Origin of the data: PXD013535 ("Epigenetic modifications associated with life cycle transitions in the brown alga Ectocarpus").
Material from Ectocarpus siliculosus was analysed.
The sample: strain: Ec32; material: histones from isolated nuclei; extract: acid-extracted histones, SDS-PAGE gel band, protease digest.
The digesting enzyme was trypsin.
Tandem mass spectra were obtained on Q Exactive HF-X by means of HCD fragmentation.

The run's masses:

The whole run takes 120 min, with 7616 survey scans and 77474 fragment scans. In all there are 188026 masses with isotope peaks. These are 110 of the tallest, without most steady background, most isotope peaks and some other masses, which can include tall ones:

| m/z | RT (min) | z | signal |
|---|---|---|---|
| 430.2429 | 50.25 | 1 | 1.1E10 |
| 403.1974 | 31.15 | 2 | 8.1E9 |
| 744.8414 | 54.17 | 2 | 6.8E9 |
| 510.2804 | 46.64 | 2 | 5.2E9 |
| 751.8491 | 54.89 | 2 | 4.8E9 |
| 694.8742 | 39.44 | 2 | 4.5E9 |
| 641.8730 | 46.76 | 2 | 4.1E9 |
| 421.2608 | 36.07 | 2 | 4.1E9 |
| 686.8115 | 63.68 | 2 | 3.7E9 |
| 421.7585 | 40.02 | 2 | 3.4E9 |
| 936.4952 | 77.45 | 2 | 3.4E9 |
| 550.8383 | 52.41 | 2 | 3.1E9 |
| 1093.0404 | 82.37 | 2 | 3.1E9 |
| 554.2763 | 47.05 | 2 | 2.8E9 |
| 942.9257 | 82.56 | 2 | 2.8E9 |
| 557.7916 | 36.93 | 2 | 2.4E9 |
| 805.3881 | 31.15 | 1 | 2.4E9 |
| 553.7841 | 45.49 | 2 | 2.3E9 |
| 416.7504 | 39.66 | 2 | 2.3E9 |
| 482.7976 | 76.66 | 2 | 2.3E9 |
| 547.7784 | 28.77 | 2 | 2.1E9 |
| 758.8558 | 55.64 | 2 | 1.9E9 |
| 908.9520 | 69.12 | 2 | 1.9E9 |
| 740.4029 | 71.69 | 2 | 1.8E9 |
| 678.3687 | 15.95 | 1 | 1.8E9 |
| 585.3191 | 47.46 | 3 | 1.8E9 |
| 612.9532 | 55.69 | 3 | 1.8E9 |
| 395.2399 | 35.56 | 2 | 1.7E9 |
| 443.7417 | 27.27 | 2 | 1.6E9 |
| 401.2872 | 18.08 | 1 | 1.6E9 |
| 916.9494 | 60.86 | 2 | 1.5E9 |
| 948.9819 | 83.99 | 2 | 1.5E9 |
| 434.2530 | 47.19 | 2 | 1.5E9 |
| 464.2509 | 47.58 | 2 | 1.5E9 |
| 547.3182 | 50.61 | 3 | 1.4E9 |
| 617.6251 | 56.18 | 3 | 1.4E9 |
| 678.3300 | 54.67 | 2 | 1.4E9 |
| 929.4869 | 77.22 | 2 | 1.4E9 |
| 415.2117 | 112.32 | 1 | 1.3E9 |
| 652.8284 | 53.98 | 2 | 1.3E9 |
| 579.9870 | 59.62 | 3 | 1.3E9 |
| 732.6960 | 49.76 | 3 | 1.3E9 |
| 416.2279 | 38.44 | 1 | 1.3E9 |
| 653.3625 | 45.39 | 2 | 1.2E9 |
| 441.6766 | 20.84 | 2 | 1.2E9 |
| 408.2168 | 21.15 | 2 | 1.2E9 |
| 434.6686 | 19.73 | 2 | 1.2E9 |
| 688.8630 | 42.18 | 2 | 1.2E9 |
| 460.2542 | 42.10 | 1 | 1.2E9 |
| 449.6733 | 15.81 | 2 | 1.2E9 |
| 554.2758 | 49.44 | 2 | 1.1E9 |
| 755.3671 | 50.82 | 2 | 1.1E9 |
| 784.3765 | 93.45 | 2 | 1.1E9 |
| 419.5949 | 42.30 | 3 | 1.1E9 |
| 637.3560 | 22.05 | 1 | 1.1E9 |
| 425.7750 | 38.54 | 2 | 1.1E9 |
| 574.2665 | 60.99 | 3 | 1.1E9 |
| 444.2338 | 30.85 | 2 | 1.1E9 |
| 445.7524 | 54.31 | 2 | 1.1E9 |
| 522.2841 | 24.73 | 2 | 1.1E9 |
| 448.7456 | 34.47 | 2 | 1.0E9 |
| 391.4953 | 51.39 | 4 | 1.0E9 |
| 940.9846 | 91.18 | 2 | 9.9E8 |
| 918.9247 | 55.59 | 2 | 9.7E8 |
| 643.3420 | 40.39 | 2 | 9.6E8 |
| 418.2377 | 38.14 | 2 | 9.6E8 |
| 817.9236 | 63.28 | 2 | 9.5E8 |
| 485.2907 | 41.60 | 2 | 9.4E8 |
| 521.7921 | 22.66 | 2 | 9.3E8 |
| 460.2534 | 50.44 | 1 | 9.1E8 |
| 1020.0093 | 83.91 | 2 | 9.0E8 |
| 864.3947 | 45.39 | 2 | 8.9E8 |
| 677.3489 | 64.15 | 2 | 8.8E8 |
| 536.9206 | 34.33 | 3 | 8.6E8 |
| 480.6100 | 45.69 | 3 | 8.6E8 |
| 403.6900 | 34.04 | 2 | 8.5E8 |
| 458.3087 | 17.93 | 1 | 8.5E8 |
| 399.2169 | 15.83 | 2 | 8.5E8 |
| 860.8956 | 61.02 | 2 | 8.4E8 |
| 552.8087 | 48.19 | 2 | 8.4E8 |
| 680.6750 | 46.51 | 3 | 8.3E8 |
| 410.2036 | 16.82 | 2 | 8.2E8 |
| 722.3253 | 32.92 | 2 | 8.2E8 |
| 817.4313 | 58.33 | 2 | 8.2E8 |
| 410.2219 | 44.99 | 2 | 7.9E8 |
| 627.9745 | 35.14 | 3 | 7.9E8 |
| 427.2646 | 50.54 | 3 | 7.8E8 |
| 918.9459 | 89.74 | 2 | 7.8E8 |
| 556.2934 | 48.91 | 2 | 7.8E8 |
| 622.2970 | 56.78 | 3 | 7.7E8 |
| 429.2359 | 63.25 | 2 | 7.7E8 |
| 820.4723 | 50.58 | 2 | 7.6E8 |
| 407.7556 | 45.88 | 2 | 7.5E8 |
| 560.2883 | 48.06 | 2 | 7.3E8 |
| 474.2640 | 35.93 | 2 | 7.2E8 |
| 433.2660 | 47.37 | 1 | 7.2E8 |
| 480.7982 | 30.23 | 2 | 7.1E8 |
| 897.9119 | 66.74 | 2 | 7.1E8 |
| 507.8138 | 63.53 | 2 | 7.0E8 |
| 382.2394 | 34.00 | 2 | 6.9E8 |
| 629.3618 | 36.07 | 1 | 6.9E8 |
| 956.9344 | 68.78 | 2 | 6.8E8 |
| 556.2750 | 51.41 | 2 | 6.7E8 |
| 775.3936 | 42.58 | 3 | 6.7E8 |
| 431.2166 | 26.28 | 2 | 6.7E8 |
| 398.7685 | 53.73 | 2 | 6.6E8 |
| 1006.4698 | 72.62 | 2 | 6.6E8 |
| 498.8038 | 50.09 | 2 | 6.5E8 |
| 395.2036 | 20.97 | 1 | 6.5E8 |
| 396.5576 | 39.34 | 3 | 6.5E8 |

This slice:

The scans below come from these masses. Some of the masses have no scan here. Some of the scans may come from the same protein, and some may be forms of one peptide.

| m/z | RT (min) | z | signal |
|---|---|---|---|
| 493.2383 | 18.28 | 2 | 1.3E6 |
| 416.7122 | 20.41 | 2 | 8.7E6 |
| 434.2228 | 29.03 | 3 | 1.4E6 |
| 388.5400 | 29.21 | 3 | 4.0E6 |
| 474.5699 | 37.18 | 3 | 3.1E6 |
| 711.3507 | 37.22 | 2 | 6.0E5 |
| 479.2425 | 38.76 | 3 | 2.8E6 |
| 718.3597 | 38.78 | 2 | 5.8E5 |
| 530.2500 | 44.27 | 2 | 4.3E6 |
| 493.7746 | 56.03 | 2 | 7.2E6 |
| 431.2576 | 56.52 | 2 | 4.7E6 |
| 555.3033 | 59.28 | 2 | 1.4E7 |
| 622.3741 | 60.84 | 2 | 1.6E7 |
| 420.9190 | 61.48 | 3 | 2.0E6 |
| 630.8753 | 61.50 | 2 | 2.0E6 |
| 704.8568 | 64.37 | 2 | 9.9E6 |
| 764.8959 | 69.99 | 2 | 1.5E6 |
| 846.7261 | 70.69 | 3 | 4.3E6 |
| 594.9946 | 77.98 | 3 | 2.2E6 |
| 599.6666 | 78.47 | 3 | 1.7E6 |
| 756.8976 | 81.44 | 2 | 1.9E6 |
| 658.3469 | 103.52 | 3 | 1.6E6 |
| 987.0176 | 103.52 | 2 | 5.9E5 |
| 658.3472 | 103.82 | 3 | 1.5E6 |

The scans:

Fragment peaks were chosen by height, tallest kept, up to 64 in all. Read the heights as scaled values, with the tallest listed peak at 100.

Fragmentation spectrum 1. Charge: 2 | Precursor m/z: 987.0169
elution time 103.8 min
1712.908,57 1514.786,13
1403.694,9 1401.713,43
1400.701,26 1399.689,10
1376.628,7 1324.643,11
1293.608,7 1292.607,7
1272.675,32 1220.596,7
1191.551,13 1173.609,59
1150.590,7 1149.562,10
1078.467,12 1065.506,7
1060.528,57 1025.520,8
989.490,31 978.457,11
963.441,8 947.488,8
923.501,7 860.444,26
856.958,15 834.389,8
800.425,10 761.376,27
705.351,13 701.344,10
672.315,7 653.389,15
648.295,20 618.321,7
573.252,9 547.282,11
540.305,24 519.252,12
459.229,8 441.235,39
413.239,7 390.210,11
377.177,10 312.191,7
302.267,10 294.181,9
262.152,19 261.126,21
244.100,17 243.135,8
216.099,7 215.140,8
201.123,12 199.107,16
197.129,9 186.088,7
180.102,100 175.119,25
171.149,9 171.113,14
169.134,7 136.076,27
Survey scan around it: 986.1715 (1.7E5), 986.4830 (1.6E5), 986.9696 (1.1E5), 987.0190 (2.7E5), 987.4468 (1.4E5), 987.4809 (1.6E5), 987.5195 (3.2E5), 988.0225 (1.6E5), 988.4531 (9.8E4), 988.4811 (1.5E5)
Fragment assignments: {"y1 +R": 175.119, "y3 +SQ": 390.210, "y4 +E": 519.252, "y5 +E": 648.295, "y6 +L": 761.376, "y7 +V": 860.444, "y8 +E": 989.490, "y9 +A": 1060.528, "y10 +L": 1173.609, "y11 +V": 1272.675, "y12 +E": 1401.713, "y13 +L": 1514.786, "y15 +PT": 1712.908, "y15(2+)": 856.958, "b2 +LM[Oxidation]": 261.126, "b4 +PT": 459.229, "b6 +LE": 701.344, "b7 +V": 800.425, "b2-64": 197.129, "b3-64": 294.181, "internal PT-28": 171.113, "internal PT": 199.107, "internal TL": 215.140, "internal SQ": 216.099, "internal LE": 243.135, "internal PTL": 312.191, "internal EVLA": 413.239, "internal PTLE": 441.235, "internal PTLEV": 540.305, "internal PTLEVL": 653.389}
Sequence: LM[Oxidation]PTLEVLAEVLEESQR (confidence 99%)
Protein: RNA helicase (Esi_0028_0100, D8LK23)

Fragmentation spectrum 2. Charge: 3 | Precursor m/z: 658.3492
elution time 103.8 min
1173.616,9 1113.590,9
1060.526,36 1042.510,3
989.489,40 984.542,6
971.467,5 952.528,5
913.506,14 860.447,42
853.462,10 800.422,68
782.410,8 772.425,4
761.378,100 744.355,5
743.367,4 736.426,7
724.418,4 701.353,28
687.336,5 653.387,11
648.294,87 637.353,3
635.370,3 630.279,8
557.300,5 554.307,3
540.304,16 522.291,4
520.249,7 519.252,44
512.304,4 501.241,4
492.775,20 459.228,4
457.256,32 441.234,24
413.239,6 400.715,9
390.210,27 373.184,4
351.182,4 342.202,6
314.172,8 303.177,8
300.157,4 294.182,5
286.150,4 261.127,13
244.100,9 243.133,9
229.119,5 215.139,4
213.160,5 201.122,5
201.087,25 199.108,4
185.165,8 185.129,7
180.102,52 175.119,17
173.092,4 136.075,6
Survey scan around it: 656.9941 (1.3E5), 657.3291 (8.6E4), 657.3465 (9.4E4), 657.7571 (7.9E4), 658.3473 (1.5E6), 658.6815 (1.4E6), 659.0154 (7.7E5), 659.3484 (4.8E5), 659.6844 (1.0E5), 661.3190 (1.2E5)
Same neutral mass as scan 1, at another charge and at about the same time. Shared peaks include scan 1's y3, y4, y5, y6, y7, y8, y9 and y10.
Fragment assignments: {"y1 +R": 175.119, "y2 +Q": 303.177, "y3 +S": 390.210, "y4 +E": 519.252, "y5 +E": 648.294, "y6 +L": 761.378, "y7 +V": 860.447, "y8 +E": 989.489, "y9 +A": 1060.526, "y10 +L": 1173.616, "b2 +LM[Oxidation]": 261.127, "b4 +PT": 459.228, "b6 +LE": 701.353, "b7 +V": 800.422, "b8 +L": 913.506, "b9 +A": 984.542, "b10 +E": 1113.590, "y2-17": 286.150, "y3-17": 373.184, "y4-18": 501.241, "y5-18": 630.279, "y6-18": 743.367, "y6-17": 744.355, "y9-18": 1042.510, "b3-64": 294.182, "b6-64": 637.353, "b7-64": 736.426, "b7-18": 782.410, "a7": 772.425, "internal AE-28": 173.092, "internal LA": 185.129, "internal VL-28": 185.165, "internal PT": 199.108, "internal AE": 201.087, "internal EV-28": 201.122, "internal VL": 213.160, "internal TL": 215.139, "internal EV": 229.119, "internal LE": 243.133, "internal AEV": 300.157, "internal LAE": 314.172, "internal LEV": 342.202, "internal EVLA": 413.239, "internal PTLE": 441.234, "internal PTLEV": 540.304, "internal PTLEVL": 653.387}
Sequence: LM[Oxidation]PTLEVLAEVLEESQR (confidence 99%)
Protein: RNA helicase (Esi_0028_0100, D8LK23)

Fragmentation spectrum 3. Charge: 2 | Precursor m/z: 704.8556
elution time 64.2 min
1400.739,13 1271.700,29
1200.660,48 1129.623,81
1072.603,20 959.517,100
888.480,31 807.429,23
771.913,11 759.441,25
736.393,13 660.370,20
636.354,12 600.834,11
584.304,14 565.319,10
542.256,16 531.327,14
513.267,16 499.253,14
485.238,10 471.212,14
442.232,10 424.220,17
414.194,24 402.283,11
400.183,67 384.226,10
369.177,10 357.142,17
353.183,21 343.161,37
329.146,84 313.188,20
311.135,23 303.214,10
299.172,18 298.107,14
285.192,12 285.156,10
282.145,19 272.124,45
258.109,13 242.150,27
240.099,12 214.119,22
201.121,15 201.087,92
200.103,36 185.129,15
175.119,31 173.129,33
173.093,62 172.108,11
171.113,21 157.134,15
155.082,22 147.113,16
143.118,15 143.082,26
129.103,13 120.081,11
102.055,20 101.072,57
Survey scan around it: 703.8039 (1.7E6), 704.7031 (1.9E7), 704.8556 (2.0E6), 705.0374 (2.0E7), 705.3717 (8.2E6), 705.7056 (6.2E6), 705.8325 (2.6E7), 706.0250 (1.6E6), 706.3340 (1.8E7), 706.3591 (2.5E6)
Fragment assignments: nothing assigned
Sequence: no reliable match
Some peaks fit a peptide that may have been co-isolated: AEQAVAAAEAAGIAEVEEVKR (3+, m/z 704.70): y1 175.119, b2 201.087, y2 303.214, b3 329.146, b4 400.183, y3 402.283, b5 499.253, y4 531.327, y5 660.370, y6 759.441, y7 888.480, y8 959.517, y9 1072.603, y10 1129.623, y11 1200.660, y12 1271.700, y13 1400.739

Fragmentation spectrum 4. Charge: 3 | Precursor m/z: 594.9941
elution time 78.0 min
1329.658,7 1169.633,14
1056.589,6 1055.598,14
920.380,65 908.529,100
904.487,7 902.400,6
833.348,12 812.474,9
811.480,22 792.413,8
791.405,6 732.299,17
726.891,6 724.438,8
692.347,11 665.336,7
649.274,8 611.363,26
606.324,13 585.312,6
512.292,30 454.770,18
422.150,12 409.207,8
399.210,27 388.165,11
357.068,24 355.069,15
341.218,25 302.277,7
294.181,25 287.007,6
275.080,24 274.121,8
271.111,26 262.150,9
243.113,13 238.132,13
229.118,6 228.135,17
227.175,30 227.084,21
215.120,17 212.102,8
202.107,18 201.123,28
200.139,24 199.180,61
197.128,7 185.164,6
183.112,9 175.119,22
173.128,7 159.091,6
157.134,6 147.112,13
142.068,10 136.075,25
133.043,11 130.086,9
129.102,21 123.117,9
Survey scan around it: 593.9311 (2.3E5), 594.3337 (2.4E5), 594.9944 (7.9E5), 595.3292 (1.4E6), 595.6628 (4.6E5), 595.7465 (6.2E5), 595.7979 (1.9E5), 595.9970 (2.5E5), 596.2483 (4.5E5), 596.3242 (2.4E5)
Fragment assignments: {"y1 +R": 175.119, "y2 +S": 262.150, "y3 +H": 399.210, "y4 +I": 512.292, "y5 +V": 611.363, "y6 +L": 724.438, "y7 +S": 811.480, "y8 +P": 908.529, "y8(2+)": 454.770, "y9 +F": 1055.598, "y10 +N": 1169.633, "y11 +C[Carbamidomethyl]": 1329.658, "y11(2+)": 665.336, "b2 +LL": 227.175, "b3 +N": 341.218, "a2": 199.180, "internal NLC[Carbamidomethyl]": 388.165, "internal C[Carbamidomethyl]NF": 422.150, "imm C(cam)": 133.043}
Sequence: LLNLC[Carbamidomethyl]NFPSLVIHSR (confidence 99%)
Protein: RNA helicase (Esi_0028_0100, D8LK23)

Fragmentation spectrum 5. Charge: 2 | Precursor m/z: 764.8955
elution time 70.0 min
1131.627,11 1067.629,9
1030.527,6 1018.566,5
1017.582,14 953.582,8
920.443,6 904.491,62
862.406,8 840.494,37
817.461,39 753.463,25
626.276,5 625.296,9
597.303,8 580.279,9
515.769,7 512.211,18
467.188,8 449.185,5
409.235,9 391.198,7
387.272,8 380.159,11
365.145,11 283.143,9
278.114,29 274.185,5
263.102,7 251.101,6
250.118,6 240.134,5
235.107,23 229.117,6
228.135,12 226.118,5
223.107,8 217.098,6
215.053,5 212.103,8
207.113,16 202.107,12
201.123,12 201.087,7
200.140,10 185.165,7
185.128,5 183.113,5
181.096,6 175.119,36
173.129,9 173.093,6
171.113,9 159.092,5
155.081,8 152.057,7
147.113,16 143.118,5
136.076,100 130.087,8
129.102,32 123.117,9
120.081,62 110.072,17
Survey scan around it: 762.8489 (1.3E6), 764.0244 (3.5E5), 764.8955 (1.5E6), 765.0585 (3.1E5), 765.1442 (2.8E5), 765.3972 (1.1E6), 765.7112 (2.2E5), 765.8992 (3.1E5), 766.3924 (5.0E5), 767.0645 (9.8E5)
Fragment assignments: {"y1 +R": 175.119, "y2 +V": 274.185, "y3 +L": 387.272, "y7": 817.461, "y7(2+)": 409.235, "y8 +S": 904.491, "y9 +I": 1017.582, "y10 +N": 1131.627, "b2 +FS": 235.107, "b4 +YN": 512.211, "b5 +I": 625.296, "y7-64": 753.463, "y8-64": 840.494, "y9-64": 953.582, "b2-18": 217.098, "b3-18": 380.159, "a2": 207.113, "a5": 597.303, "internal IS-28": 173.129, "internal IS-18": 183.113, "internal NI-28": 200.140, "internal IS": 201.123, "internal SY-28": 223.107, "internal NI": 228.135, "internal YN-28": 250.118, "internal SY": 251.101, "internal YN": 278.114, "internal SYN": 365.145, "internal YNI": 391.198, "imm F": 120.081, "imm Y": 136.076}
Sequence: FSYNISPM[Oxidation]SVLVR (confidence 99%)
Protein: RNA helicase (Esi_0028_0100, D8LK23)

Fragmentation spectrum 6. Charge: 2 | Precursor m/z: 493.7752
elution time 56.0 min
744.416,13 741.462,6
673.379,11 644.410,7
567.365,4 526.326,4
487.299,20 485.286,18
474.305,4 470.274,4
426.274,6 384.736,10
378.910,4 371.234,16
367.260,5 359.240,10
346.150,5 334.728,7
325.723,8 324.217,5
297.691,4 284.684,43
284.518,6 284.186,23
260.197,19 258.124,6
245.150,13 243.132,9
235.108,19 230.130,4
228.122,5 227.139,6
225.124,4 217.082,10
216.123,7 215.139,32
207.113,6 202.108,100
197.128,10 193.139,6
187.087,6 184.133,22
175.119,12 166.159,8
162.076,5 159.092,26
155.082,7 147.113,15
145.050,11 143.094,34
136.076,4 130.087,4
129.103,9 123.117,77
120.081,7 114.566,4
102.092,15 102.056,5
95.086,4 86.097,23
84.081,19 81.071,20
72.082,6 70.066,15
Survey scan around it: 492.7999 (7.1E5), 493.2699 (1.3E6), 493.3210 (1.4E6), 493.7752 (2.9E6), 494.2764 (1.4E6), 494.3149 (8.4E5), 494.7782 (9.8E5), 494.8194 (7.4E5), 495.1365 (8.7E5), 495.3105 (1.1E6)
Fragment assignments: {"y1 +R": 175.119, "y3 +IA": 359.240, "y4 +Q": 487.299, "y5 +W": 673.379, "y6 +A": 744.416, "b2 +EL": 243.132, "y4-17": 470.274, "b2-18": 225.124, "a1": 102.056, "a2": 215.139, "imm L/I": 86.097, "imm W": 159.092}
Sequence: ELAWQIAR (confidence 85%)
Protein: RNA helicase (Esi_0028_0100, D8LK23)

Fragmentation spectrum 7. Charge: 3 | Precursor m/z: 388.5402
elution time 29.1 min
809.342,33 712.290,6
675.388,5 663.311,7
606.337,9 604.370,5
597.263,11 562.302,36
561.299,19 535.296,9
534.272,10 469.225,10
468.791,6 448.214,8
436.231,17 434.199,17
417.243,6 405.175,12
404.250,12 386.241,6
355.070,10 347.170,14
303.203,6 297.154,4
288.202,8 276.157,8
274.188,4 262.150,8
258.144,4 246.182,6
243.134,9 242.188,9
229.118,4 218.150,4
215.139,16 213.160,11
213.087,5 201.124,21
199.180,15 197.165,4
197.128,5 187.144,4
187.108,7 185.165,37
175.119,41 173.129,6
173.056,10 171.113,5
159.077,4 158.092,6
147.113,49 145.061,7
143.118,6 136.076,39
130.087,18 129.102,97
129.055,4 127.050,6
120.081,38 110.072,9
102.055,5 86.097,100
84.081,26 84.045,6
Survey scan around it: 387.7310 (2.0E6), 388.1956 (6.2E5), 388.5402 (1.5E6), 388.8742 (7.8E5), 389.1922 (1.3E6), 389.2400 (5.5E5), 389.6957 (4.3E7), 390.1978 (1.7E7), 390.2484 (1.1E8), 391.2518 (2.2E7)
Fragment assignments: {"y1 +R": 175.119, "y3 +GD": 347.170, "y4 +S": 434.199, "y5 +Y": 597.263, "y6 +D": 712.290, "y7 +P": 809.342, "y7(2+)": 405.175, "y8(2+) +K": 469.225, "y1-17": 158.092, "b4-17(2+)": 218.150, "a2": 199.180, "imm K-17": 84.081, "imm L/I": 86.097, "imm Y": 136.076}
Sequence: LLKPDYSGDR (confidence 99%)
Protein: RNA helicase (Esi_0028_0100, D8LK23)

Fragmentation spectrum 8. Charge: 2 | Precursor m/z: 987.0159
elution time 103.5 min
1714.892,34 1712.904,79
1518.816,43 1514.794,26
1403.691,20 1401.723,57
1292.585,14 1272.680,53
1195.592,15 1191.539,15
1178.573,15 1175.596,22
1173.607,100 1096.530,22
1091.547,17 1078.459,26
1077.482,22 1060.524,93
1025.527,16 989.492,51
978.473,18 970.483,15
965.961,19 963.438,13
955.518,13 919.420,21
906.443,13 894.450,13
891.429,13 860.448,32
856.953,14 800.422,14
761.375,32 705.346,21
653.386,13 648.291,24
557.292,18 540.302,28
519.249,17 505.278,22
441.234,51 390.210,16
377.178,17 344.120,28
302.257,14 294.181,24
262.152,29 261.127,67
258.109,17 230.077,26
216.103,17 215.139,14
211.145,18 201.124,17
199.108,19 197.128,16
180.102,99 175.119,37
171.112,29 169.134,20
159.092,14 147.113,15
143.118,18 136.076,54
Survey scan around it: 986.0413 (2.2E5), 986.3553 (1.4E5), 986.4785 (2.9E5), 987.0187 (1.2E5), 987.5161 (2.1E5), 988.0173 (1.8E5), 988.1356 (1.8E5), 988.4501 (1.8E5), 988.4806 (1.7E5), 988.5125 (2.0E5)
The same precursor as scan 1 and at about the same time. Shared peaks include that scan's y8, y9, y10, y11, y12, y13, y15 and y15(2+).
Fragment assignments: {"y1 +R": 175.119, "y3 +SQ": 390.210, "y4 +E": 519.249, "y5 +E": 648.291, "y6 +L": 761.375, "y7 +V": 860.448, "y8 +E": 989.492, "y9 +A": 1060.524, "y10 +L": 1173.607, "y11 +V": 1272.680, "y12 +E": 1401.723, "y13 +L": 1514.794, "y15 +PT": 1712.904, "y15(2+)": 856.953, "b2 +LM[Oxidation]": 261.127, "b7": 800.422, "b2-64": 197.128, "b3-64": 294.181, "internal PTLE": 441.234, "internal PTLEV": 540.302, "internal PTLEVL": 653.386}
Sequence: LM[Oxidation]PTLEVLAEVLEESQR (confidence 99%)
Protein: RNA helicase (Esi_0028_0100, D8LK23)

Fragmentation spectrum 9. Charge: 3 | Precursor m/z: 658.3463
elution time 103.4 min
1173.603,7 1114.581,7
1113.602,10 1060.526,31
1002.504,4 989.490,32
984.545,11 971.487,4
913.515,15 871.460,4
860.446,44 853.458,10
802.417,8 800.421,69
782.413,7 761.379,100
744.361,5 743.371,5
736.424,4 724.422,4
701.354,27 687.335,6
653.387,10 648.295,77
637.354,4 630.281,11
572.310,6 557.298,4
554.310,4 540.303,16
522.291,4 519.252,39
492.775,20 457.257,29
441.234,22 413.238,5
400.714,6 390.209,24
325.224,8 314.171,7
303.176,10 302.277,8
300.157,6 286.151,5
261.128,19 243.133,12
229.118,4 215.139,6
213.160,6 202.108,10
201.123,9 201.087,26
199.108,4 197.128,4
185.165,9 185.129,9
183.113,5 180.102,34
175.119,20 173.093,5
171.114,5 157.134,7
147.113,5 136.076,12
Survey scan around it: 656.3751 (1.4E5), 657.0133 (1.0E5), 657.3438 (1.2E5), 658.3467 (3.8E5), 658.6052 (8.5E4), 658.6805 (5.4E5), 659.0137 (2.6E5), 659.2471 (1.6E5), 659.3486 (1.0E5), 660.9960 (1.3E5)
Same neutral mass as scan 8, in a different charge state and at about the same time. The peaks in common include that scan's y3, y4, y5, y6, y7, y8, y9 and y10.
Fragment assignments: {"y1 +R": 175.119, "y2 +Q": 303.176, "y3 +S": 390.209, "y4 +E": 519.252, "y5 +E": 648.295, "y6 +L": 761.379, "y7 +V": 860.446, "y8 +E": 989.490, "y9 +A": 1060.526, "y10 +L": 1173.603, "b2 +LM[Oxidation]": 261.128, "b5 +PTL": 572.310, "b6 +E": 701.354, "b7 +V": 800.421, "b8 +L": 913.515, "b9 +A": 984.545, "y2-17": 286.151, "y5-18": 630.281, "y6-18": 743.371, "y8-18": 971.487, "b2-64": 197.128, "b6-64": 637.354, "b7-64": 736.424, "b7-18": 782.413, "internal LA-28": 157.134, "internal PT-28": 171.114, "internal AE-28": 173.093, "internal LA": 185.129, "internal VL-28": 185.165, "internal PT": 199.108, "internal AE": 201.087, "internal EV-28": 201.123, "internal VL": 213.160, "internal TL": 215.139, "internal EV": 229.118, "internal LE": 243.133, "internal AEV": 300.157, "internal LAE": 314.171, "internal EVLA": 413.238, "internal PTLE": 441.234, "internal PTLEV": 540.303, "internal PTLEVL": 653.387}
Sequence: LM[Oxidation]PTLEVLAEVLEESQR (confidence 99%)
Protein: RNA helicase (Esi_0028_0100, D8LK23)

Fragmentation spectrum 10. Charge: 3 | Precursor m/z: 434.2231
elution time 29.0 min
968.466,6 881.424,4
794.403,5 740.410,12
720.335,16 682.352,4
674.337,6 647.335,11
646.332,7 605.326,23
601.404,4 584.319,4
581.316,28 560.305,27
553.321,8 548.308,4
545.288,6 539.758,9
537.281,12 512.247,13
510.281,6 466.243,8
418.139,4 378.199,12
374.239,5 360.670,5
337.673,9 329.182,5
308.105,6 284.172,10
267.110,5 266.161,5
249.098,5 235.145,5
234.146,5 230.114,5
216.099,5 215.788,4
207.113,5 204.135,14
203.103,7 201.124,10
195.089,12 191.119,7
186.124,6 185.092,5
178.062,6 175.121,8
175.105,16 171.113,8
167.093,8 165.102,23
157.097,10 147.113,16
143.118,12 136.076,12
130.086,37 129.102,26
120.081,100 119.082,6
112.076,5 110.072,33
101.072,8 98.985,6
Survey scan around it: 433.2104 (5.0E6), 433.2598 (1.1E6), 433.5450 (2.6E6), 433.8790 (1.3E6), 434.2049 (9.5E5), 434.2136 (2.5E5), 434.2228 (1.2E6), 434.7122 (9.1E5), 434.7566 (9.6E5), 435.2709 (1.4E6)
Fragment assignments: {"y1 +R": 175.121, "y4 +SGF": 466.243, "y5 +A": 537.281, "y6 +H": 674.337, "y6(2+)": 337.673, "b2 +GH": 195.089, "y10-17(2+)": 545.288, "a2": 167.093, "internal ASG": 216.099, "imm H": 110.072, "imm F": 120.081, "imm Y": 136.076}
Sequence: GHYVGIHASGFR (confidence 90%)
Protein: RNA helicase (Esi_0028_0100, D8LK23)

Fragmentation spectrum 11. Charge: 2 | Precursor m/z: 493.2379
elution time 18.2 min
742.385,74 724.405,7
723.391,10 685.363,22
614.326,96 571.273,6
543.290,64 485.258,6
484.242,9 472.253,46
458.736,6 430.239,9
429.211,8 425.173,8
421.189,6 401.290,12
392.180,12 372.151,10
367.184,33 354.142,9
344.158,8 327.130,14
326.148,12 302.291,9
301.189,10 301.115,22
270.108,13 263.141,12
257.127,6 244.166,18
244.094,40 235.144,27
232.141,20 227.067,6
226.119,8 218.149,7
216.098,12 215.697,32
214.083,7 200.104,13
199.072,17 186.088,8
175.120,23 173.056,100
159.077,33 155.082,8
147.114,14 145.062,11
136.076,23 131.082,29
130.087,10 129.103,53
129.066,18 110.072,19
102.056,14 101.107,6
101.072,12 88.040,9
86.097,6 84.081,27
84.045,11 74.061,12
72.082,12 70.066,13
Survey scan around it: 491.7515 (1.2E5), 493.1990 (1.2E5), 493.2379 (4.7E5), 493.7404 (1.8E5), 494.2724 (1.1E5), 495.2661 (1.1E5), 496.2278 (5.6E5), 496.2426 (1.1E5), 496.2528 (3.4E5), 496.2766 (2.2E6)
Fragment assignments: {"y1 +K": 147.114, "y2 +P": 244.166, "y3 +G": 301.189, "y6 +GGG": 472.253, "y7 +A": 543.290, "y8 +A": 614.326, "y9 +A": 685.363, "y10 +G": 742.385, "b2 +DG": 173.056, "b3 +A": 244.094, "b4 +G": 301.115, "b5 +A": 372.151, "y1-18": 129.103, "y1-17": 130.087, "b5-18": 354.142, "a1": 88.040, "a2": 145.062, "a3": 216.098, "a5": 344.158, "internal GA-28": 101.072, "internal GA": 129.066, "internal GP": 155.082, "internal GAG": 186.088, "internal AGA": 200.104, "internal GAGA": 257.127, "imm P": 70.066, "imm K-17": 84.081, "imm K": 101.107}
Sequence: DGAGAAAGGGGPK (confidence 99%)
Protein: RNA helicase (Esi_0028_0100, D8LK23)

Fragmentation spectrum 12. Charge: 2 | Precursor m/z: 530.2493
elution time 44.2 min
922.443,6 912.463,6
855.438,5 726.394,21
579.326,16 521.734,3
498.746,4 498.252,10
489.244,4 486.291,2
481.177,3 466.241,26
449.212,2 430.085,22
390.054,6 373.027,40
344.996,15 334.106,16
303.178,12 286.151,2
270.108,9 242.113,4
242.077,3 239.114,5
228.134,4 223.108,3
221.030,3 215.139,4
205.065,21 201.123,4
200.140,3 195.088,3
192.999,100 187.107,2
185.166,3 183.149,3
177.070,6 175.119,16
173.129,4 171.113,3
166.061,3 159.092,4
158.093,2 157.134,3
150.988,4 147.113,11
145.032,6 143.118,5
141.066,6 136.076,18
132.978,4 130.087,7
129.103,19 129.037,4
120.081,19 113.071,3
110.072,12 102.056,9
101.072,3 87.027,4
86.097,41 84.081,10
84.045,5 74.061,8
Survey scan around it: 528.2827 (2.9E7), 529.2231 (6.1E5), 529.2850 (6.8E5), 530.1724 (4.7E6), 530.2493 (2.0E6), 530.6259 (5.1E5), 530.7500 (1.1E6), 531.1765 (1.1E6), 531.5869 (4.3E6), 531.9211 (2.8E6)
Fragment assignments: {"y1 +R": 175.119, "y7": 726.394, "y8 +E": 855.438, "y9 +G": 912.463, "b2 +M[Oxidation]G": 205.065, "b3 +E": 334.106, "y1-17": 158.093, "b2-64": 141.066, "b3-64": 270.108, "a2": 177.070, "prec-64(2+)": 498.252, "prec-17(2+)": 521.734, "imm E-18": 84.045, "imm K-17": 84.081, "imm E": 102.056}
Sequence: M[Oxidation]GEPGDGPKR (confidence 40%)
Protein: C2H2 zinc finger protein (Esi_0003_0133, D7FVZ6), if the peptide is right

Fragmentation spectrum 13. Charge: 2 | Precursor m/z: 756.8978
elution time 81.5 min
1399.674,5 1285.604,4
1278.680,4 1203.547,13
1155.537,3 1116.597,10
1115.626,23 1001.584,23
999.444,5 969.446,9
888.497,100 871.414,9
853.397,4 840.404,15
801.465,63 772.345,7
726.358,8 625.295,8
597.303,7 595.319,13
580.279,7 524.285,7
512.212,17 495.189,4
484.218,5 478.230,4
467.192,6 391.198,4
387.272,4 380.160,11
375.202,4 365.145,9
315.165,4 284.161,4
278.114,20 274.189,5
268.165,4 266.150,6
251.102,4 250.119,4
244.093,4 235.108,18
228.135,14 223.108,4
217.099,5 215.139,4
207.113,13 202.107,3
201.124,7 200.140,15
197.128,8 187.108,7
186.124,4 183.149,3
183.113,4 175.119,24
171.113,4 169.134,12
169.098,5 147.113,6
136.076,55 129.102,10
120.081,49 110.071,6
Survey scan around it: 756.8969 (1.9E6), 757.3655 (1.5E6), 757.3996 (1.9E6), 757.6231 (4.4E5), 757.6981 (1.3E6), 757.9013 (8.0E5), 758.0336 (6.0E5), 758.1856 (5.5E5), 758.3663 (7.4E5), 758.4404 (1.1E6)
Relative to scan 5, this peptide measures about 16.00 Da lighter. The peaks in common include that scan's b2, b4, b5, y1, y2 and y3. Shifted by that mass: that scan's y7 to 801.465, y8 to 888.497, y9 to 1001.584, y10 to 1115.626.
Fragment assignments: {"y1 +R": 175.119, "y2 +V": 274.189, "y3 +L": 387.272, "y7": 801.465, "y8 +S": 888.497, "y9 +I": 1001.584, "y10 +N": 1115.626, "y11 +Y": 1278.680, "b2 +FS": 235.108, "b4 +YN": 512.212, "b5 +I": 625.295, "b2-18": 217.099, "b3-18": 380.160, "b4-17": 495.189, "a2": 207.113, "a4": 484.218, "a5": 597.303, "internal IS-18": 183.113, "internal NI-28": 200.140, "internal IS": 201.124, "internal SY-28": 223.108, "internal NI": 228.135, "internal YN-28": 250.119, "internal SY": 251.102, "internal YN": 278.114, "internal NIS": 315.165, "internal SYN": 365.145, "internal YNI": 391.198, "internal SYNI": 478.230, "imm F": 120.081, "imm Y": 136.076}
Sequence: FSYNISPMSVLVR (confidence 99%)
Protein: RNA helicase (Esi_0028_0100, D8LK23)
Likely interfering peptide: VSVQAGDDVPVSFENMASYVR (3+, m/z 757.36): b2 187.108, y4 524.285, y5 595.319, y6 726.358, b8 772.345, y7 840.404, b9 871.414, y8 969.446, y10 1203.547, y12 1399.674

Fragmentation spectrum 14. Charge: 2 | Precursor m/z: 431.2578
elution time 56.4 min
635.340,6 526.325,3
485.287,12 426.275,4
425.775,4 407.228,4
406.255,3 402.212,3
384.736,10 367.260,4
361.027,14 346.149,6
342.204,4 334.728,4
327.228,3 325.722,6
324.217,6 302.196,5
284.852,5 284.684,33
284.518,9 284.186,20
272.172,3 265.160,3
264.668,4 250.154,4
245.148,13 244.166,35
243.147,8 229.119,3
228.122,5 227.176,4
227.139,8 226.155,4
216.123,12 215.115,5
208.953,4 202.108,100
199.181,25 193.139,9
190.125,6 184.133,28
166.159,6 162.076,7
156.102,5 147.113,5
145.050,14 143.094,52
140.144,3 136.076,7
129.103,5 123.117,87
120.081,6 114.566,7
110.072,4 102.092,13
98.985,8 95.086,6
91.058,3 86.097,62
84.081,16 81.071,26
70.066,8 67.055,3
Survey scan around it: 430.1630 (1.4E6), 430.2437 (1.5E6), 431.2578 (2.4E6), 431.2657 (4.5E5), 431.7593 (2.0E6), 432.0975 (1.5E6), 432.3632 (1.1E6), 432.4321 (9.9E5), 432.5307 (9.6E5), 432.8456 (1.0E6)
Fragment assignments: {"y1 +K": 147.113, "y2 +P": 244.166, "y3 +Y": 407.228, "y5 +DL": 635.340, "b2 +LL": 227.176, "b3 +D": 342.204, "y1-18": 129.103, "y2-18": 226.155, "y2-17": 227.139, "a2": 199.181, "imm P": 70.066, "imm K-17": 84.081, "imm L/I": 86.097, "imm Y": 136.076}
Sequence: LLDLYPK (confidence 98%)
Protein: RNA helicase (Esi_0028_0100, D8LK23)

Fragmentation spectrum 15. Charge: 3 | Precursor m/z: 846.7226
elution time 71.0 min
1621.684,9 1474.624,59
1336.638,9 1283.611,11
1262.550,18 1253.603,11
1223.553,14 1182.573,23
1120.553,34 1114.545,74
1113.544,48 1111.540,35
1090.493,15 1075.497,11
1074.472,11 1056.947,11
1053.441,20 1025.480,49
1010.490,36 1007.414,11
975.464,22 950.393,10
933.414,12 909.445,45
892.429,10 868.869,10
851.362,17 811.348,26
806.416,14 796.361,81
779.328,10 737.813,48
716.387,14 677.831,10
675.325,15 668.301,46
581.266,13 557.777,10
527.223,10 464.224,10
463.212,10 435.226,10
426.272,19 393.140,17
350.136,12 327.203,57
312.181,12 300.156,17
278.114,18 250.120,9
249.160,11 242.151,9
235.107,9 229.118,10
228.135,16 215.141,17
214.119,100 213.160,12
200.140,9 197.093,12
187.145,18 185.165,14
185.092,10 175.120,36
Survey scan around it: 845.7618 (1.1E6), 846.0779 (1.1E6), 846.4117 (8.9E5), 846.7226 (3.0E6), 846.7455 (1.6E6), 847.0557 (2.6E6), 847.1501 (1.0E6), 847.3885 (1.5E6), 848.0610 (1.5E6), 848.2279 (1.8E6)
Fragment assignments: {"y1 +R": 175.120, "y2 +H": 312.181, "y5 +QYL": 716.387, "y8 +GSD": 975.464, "y9 +D": 1090.493, "y11 +GD": 1262.550, "y13 +PD": 1474.624, "y13(2+)": 737.813, "y14 +F": 1621.684, "y14(2+)": 811.348, "y15(2+) +D": 868.869, "y16(2+) +Y": 950.393, "y17(2+) +N": 1007.414, "y18(2+) +V": 1056.947, "b2 +VN": 214.119, "b3 +I": 327.203, "b4 +V": 426.272, "b2-17": 197.093, "internal NYD": 393.140}
Sequence: VNIVVNYDFPDGDDGSDQYLHR (confidence 99%)
Protein: RNA helicase (Esi_0028_0100, D8LK23)
Likely interfering peptide: LTFTEKDGIDYAATTIQSNYER (3+, m/z 846.08): b2 215.141, y4 581.266, y5 668.301, y6 796.361, y7 909.445, y8 1010.490, y9 1111.540, b10 1120.553, y10 1182.573, b11 1283.611

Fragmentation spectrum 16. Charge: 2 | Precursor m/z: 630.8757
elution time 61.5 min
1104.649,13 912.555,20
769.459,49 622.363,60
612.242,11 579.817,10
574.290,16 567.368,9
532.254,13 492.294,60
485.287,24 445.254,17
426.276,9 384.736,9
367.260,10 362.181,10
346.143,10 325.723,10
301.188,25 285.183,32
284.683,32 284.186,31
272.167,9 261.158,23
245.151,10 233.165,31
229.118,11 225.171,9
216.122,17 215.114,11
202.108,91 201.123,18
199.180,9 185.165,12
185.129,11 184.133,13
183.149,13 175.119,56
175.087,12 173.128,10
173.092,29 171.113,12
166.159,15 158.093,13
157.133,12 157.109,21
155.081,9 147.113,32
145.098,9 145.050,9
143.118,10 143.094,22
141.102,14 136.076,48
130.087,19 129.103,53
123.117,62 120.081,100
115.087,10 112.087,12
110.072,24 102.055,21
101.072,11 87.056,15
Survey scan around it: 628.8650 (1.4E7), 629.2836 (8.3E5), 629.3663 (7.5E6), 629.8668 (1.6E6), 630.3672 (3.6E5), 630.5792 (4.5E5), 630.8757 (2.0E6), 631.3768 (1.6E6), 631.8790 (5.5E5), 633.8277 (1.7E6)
Fragment assignments: {"y1 +R": 175.119, "y4 +LFG": 492.294, "y10": 1104.649, "b7": 769.459, "y1-18": 157.109, "y1-17": 158.093, "y2-17": 215.114, "y3-17": 362.181, "prec-17(2+)": 622.363, "imm R-17": 112.087, "imm F": 120.081}
Sequence: RILVATDLFGR (confidence 90%)
Protein: RNA helicase (Esi_0028_0100, D8LK23)

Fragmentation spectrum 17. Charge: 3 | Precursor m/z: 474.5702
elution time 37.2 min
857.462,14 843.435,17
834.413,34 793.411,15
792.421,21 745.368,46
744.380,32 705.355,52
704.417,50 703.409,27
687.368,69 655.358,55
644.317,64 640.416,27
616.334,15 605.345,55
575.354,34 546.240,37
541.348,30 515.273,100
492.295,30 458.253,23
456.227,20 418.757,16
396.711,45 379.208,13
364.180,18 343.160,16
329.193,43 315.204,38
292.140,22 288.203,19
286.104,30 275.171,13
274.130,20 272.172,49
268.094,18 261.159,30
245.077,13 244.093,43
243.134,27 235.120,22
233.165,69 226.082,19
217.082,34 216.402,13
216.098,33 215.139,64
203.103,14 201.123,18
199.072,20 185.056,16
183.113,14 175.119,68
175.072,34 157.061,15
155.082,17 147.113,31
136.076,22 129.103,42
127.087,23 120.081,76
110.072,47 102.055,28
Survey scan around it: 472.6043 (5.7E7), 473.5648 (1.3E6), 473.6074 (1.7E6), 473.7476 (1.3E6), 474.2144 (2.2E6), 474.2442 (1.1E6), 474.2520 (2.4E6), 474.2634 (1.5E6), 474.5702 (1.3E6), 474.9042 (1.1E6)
Fragment assignments: {"y1 +R": 175.119, "y3 +PG": 329.193, "y5 +GC[Carbamidomethyl]": 546.240, "y7 +VV": 744.380, "y8 +I": 857.462, "y7-17(2+)": 364.180, "imm H": 110.072}
Sequence: NDTPHIVVGC[Carbamidomethyl]PGR (confidence 90%)
Protein: RNA helicase (Esi_0028_0100, D8LK23)

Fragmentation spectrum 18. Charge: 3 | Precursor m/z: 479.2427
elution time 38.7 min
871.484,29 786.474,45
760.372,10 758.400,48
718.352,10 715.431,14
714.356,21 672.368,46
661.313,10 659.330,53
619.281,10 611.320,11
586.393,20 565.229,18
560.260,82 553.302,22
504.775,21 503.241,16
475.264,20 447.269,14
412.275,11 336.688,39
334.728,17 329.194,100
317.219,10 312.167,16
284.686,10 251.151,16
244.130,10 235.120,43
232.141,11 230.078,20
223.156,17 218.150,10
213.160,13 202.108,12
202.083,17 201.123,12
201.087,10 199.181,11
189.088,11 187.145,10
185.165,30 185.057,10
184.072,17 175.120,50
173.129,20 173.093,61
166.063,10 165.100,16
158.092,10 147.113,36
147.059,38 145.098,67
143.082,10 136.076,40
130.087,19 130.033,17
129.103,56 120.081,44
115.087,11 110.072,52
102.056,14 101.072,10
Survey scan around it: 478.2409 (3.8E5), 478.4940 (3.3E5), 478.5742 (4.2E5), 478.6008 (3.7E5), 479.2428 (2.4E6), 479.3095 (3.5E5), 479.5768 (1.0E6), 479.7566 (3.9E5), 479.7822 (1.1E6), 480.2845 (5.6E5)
Against scan 17, this peptide measures about 14.02 Da heavier. Recurring here: scan 17's y1 and y3. Shifted by that mass: scan 17's y5 to 560.260, y7 to 758.400, y8 to 871.484.
Fragment assignments: {"y1 +R": 175.120, "y2 +G": 232.141, "y3 +P": 329.194, "y3(2+)": 165.100, "y4 +C[Propionamide]": 503.241, "y5 +G": 560.260, "y6 +V": 659.330, "y7 +V": 758.400, "y8 +I": 871.484, "y9(2+) +H": 504.775, "y10(2+) +P": 553.302, "b2 +ND": 230.078, "y1-17": 158.092, "y3-17": 312.167, "a2": 202.083, "internal PHIV": 447.269, "imm H": 110.072}
Sequence: NDTPHIVVGC[Propionamide]PGR (confidence 90%)
Protein: RNA helicase (Esi_0028_0100, D8LK23)

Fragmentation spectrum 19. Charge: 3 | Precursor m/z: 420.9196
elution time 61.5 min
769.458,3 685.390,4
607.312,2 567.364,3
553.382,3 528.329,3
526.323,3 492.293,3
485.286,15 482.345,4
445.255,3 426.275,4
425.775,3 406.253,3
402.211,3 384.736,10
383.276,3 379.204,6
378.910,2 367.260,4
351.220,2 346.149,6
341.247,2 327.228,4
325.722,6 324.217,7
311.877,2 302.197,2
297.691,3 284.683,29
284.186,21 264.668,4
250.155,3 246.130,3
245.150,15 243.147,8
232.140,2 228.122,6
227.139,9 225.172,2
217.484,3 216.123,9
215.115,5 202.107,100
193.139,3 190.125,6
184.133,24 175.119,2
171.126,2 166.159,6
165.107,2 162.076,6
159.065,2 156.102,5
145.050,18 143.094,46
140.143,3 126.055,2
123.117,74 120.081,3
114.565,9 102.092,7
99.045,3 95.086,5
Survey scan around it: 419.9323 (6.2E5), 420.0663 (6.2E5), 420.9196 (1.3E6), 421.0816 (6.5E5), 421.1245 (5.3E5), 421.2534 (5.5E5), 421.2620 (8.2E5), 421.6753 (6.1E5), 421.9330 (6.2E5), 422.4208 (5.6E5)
The same neutral mass as scan 16, at another charge and at about the same time. The peaks in common include that scan's b7, y1 and y4.
Fragment assignments: {"y1 +R": 175.119, "y2 +G": 232.140, "y4 +LF": 492.293, "b3 +RIL": 383.276, "b4 +V": 482.345, "b5 +A": 553.382, "b7 +TD": 769.458, "y2-17": 215.115, "imm F": 120.081}
Sequence: RILVATDLFGR (confidence 90%)
Protein: RNA helicase (Esi_0028_0100, D8LK23)

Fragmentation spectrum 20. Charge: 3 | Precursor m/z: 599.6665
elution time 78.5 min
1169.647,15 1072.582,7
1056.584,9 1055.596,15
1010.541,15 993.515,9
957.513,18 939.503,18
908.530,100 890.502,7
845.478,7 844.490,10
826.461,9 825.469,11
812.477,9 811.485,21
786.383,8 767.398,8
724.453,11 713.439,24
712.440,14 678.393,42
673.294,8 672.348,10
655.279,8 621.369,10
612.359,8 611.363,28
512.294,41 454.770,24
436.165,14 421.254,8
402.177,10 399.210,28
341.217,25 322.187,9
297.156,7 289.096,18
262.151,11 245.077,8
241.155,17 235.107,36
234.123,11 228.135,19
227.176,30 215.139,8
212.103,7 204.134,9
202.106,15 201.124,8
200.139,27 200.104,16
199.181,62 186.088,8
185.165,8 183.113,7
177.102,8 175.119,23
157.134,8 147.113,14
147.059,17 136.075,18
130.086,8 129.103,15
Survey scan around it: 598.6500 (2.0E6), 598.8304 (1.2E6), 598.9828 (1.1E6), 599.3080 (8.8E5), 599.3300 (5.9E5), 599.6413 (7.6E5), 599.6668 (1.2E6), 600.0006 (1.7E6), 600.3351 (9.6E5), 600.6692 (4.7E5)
Compared with scan 4, the neutral mass is about 14.02 Da heavier. The peaks in common include scan 4's y4, y5, y6, y7, y8, y8(2+), y9 and y10. Moved by the same mass, divided by the ion's charge: that scan's y11(2+) to 672.348.
Fragment assignments: {"y1 +R": 175.119, "y2 +S": 262.151, "y3 +H": 399.210, "y4 +I": 512.294, "y5 +V": 611.363, "y6 +L": 724.453, "y7 +S": 811.485, "y8 +P": 908.530, "y8(2+)": 454.770, "y9 +F": 1055.596, "y10 +N": 1169.647, "y11(2+) +C[Propionamide]": 672.348, "b2 +LL": 227.176, "b3 +N": 341.217, "a2": 199.181, "internal SL-18": 183.113, "internal LN-28": 200.139, "internal SL": 201.124, "internal LN": 228.135, "internal C[Propionamide]N": 289.096, "internal C[Propionamide]NF": 436.165}
Sequence: LLNLC[Propionamide]NFPSLVIHSR (confidence 90%)
Protein: RNA helicase (Esi_0028_0100, D8LK23)

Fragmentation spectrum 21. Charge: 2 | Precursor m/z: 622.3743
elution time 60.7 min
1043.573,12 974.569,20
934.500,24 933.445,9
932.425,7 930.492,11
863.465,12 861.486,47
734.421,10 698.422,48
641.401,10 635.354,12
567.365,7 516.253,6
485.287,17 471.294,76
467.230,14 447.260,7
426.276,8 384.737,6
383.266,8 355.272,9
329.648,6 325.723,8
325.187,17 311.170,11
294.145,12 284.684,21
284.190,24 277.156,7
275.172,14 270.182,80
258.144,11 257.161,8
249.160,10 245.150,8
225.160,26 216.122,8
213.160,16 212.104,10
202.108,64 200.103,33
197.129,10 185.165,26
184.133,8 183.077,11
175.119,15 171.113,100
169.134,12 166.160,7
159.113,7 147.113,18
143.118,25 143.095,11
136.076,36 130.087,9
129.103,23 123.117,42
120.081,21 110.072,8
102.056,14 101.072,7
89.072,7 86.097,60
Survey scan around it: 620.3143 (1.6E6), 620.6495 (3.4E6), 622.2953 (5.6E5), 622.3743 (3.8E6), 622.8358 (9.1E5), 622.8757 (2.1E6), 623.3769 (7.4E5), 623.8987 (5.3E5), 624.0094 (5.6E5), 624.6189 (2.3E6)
Fragment assignments: {"y1 +K": 147.113, "y2 +Q": 275.172, "y4 +PV": 471.294, "y6 +GL": 641.401, "y7 +G": 698.422, "y8 +Y": 861.486, "y9 +L": 974.569, "b2 +VA": 171.113, "b3 +V": 270.182, "b4 +L": 383.266, "y1-18": 129.103, "y1-17": 130.087, "y2-18": 257.161, "y2-17": 258.144, "a2": 143.118, "a4": 355.272, "internal PV-28": 169.134, "internal VL-28": 185.165, "internal PV": 197.129, "internal VL": 213.160, "internal LY-28": 249.160, "internal LY": 277.156, "internal PVQ": 325.187, "internal AVLY": 447.260, "imm L/I": 86.097, "imm Q": 101.072, "imm Y": 136.076}
Sequence: VAVLYGGLPVQK (confidence 99%)
Protein: RNA helicase (Esi_0028_0100, D8LK23)

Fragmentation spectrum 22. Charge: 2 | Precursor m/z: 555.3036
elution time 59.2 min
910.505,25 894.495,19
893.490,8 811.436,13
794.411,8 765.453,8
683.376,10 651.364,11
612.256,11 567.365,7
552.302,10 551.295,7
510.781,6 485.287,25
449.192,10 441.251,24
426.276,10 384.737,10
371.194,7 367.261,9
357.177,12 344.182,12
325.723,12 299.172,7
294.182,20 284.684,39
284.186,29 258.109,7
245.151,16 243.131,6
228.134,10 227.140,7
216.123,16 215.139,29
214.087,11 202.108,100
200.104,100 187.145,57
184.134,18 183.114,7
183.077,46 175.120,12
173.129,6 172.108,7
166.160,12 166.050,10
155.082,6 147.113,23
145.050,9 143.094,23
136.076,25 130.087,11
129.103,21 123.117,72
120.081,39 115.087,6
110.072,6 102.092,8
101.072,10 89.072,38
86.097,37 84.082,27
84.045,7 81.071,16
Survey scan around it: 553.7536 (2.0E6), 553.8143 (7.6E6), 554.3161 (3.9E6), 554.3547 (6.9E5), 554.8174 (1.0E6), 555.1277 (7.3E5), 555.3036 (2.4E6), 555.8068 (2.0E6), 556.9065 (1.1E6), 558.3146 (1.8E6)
Fragment assignments: {"y1 +K": 147.113, "y2 +F": 294.182, "y3 +F": 441.251, "y5 +EI": 683.376, "y6 +Q": 811.436, "y7 +V": 910.505, "b2 +AQ": 200.104, "b3 +V": 299.172, "y1-18": 129.103, "y1-17": 130.087, "y6-17": 794.411, "y8-18(2+)": 510.781, "b2-17": 183.077, "a2": 172.108, "internal VQE": 357.177, "internal QEI": 371.194, "imm E-18": 84.045, "imm K-17": 84.082, "imm L/I": 86.097, "imm Q": 101.072, "imm F": 120.081}
Sequence: AQVQEIFFK (confidence 99%)
Protein: RNA helicase (Esi_0028_0100, D8LK23)

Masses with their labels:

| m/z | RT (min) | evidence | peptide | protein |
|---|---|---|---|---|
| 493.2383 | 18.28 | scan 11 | DGAGAAAGGGGPK | RNA helicase (D8LK23) |
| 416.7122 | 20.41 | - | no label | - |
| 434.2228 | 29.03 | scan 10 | GHYVGIHASGFR | RNA helicase (D8LK23) |
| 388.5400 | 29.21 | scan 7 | LLKPDYSGDR | RNA helicase (D8LK23) |
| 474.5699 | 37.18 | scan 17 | NDTPHIVVGC[Carbamidomethyl]PGR | RNA helicase (D8LK23) |
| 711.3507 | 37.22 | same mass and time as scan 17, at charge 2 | NDTPHIVVGC[Carbamidomethyl]PGR | RNA helicase (D8LK23) |
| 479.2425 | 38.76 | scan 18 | NDTPHIVVGC[Propionamide]PGR | RNA helicase (D8LK23) |
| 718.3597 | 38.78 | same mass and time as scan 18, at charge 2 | NDTPHIVVGC[Propionamide]PGR | RNA helicase (D8LK23) |
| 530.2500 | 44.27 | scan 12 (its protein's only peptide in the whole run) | M[Oxidation]GEPGDGPKR (only a guess) | C2H2 zinc finger protein (D7FVZ6), if the peptide is right (rests on one peptide) |
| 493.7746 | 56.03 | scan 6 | ELAWQIAR | RNA helicase (D8LK23) |
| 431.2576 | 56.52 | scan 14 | LLDLYPK | RNA helicase (D8LK23) |
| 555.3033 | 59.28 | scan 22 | AQVQEIFFK | RNA helicase (D8LK23) |
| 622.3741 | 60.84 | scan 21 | VAVLYGGLPVQK | RNA helicase (D8LK23) |
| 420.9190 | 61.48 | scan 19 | RILVATDLFGR | RNA helicase (D8LK23) |
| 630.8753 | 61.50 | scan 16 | RILVATDLFGR | RNA helicase (D8LK23) |
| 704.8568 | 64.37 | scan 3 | no label | - |
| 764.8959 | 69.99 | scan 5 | FSYNISPM[Oxidation]SVLVR | RNA helicase (D8LK23) |
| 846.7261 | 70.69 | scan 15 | VNIVVNYDFPDGDDGSDQYLHR | RNA helicase (D8LK23) |
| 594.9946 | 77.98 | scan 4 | LLNLC[Carbamidomethyl]NFPSLVIHSR | RNA helicase (D8LK23) |
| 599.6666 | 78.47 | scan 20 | LLNLC[Propionamide]NFPSLVIHSR | RNA helicase (D8LK23) |
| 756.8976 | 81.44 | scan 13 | FSYNISPMSVLVR | RNA helicase (D8LK23) |
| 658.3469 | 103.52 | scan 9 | LM[Oxidation]PTLEVLAEVLEESQR | RNA helicase (D8LK23) |
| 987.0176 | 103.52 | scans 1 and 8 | LM[Oxidation]PTLEVLAEVLEESQR | RNA helicase (D8LK23) |
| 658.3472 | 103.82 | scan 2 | LM[Oxidation]PTLEVLAEVLEESQR | RNA helicase (D8LK23) |

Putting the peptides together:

- Scans 1, 2, 4, 5, 6, 7, 8, 9, 10, 11, 13, 14, 15, 16, 17, 18, 19, 20, 21 and 22: 13 peptides of RNA helicase (Esi_0028_0100, D8LK23). These scans cover residues 37-49, 51-62, 138-145, 159-170, 177-189, 223-231, 321-335, 354-364, 371-392, 410-416, 583-599, 635-644 and 810-822 of its 865 residues.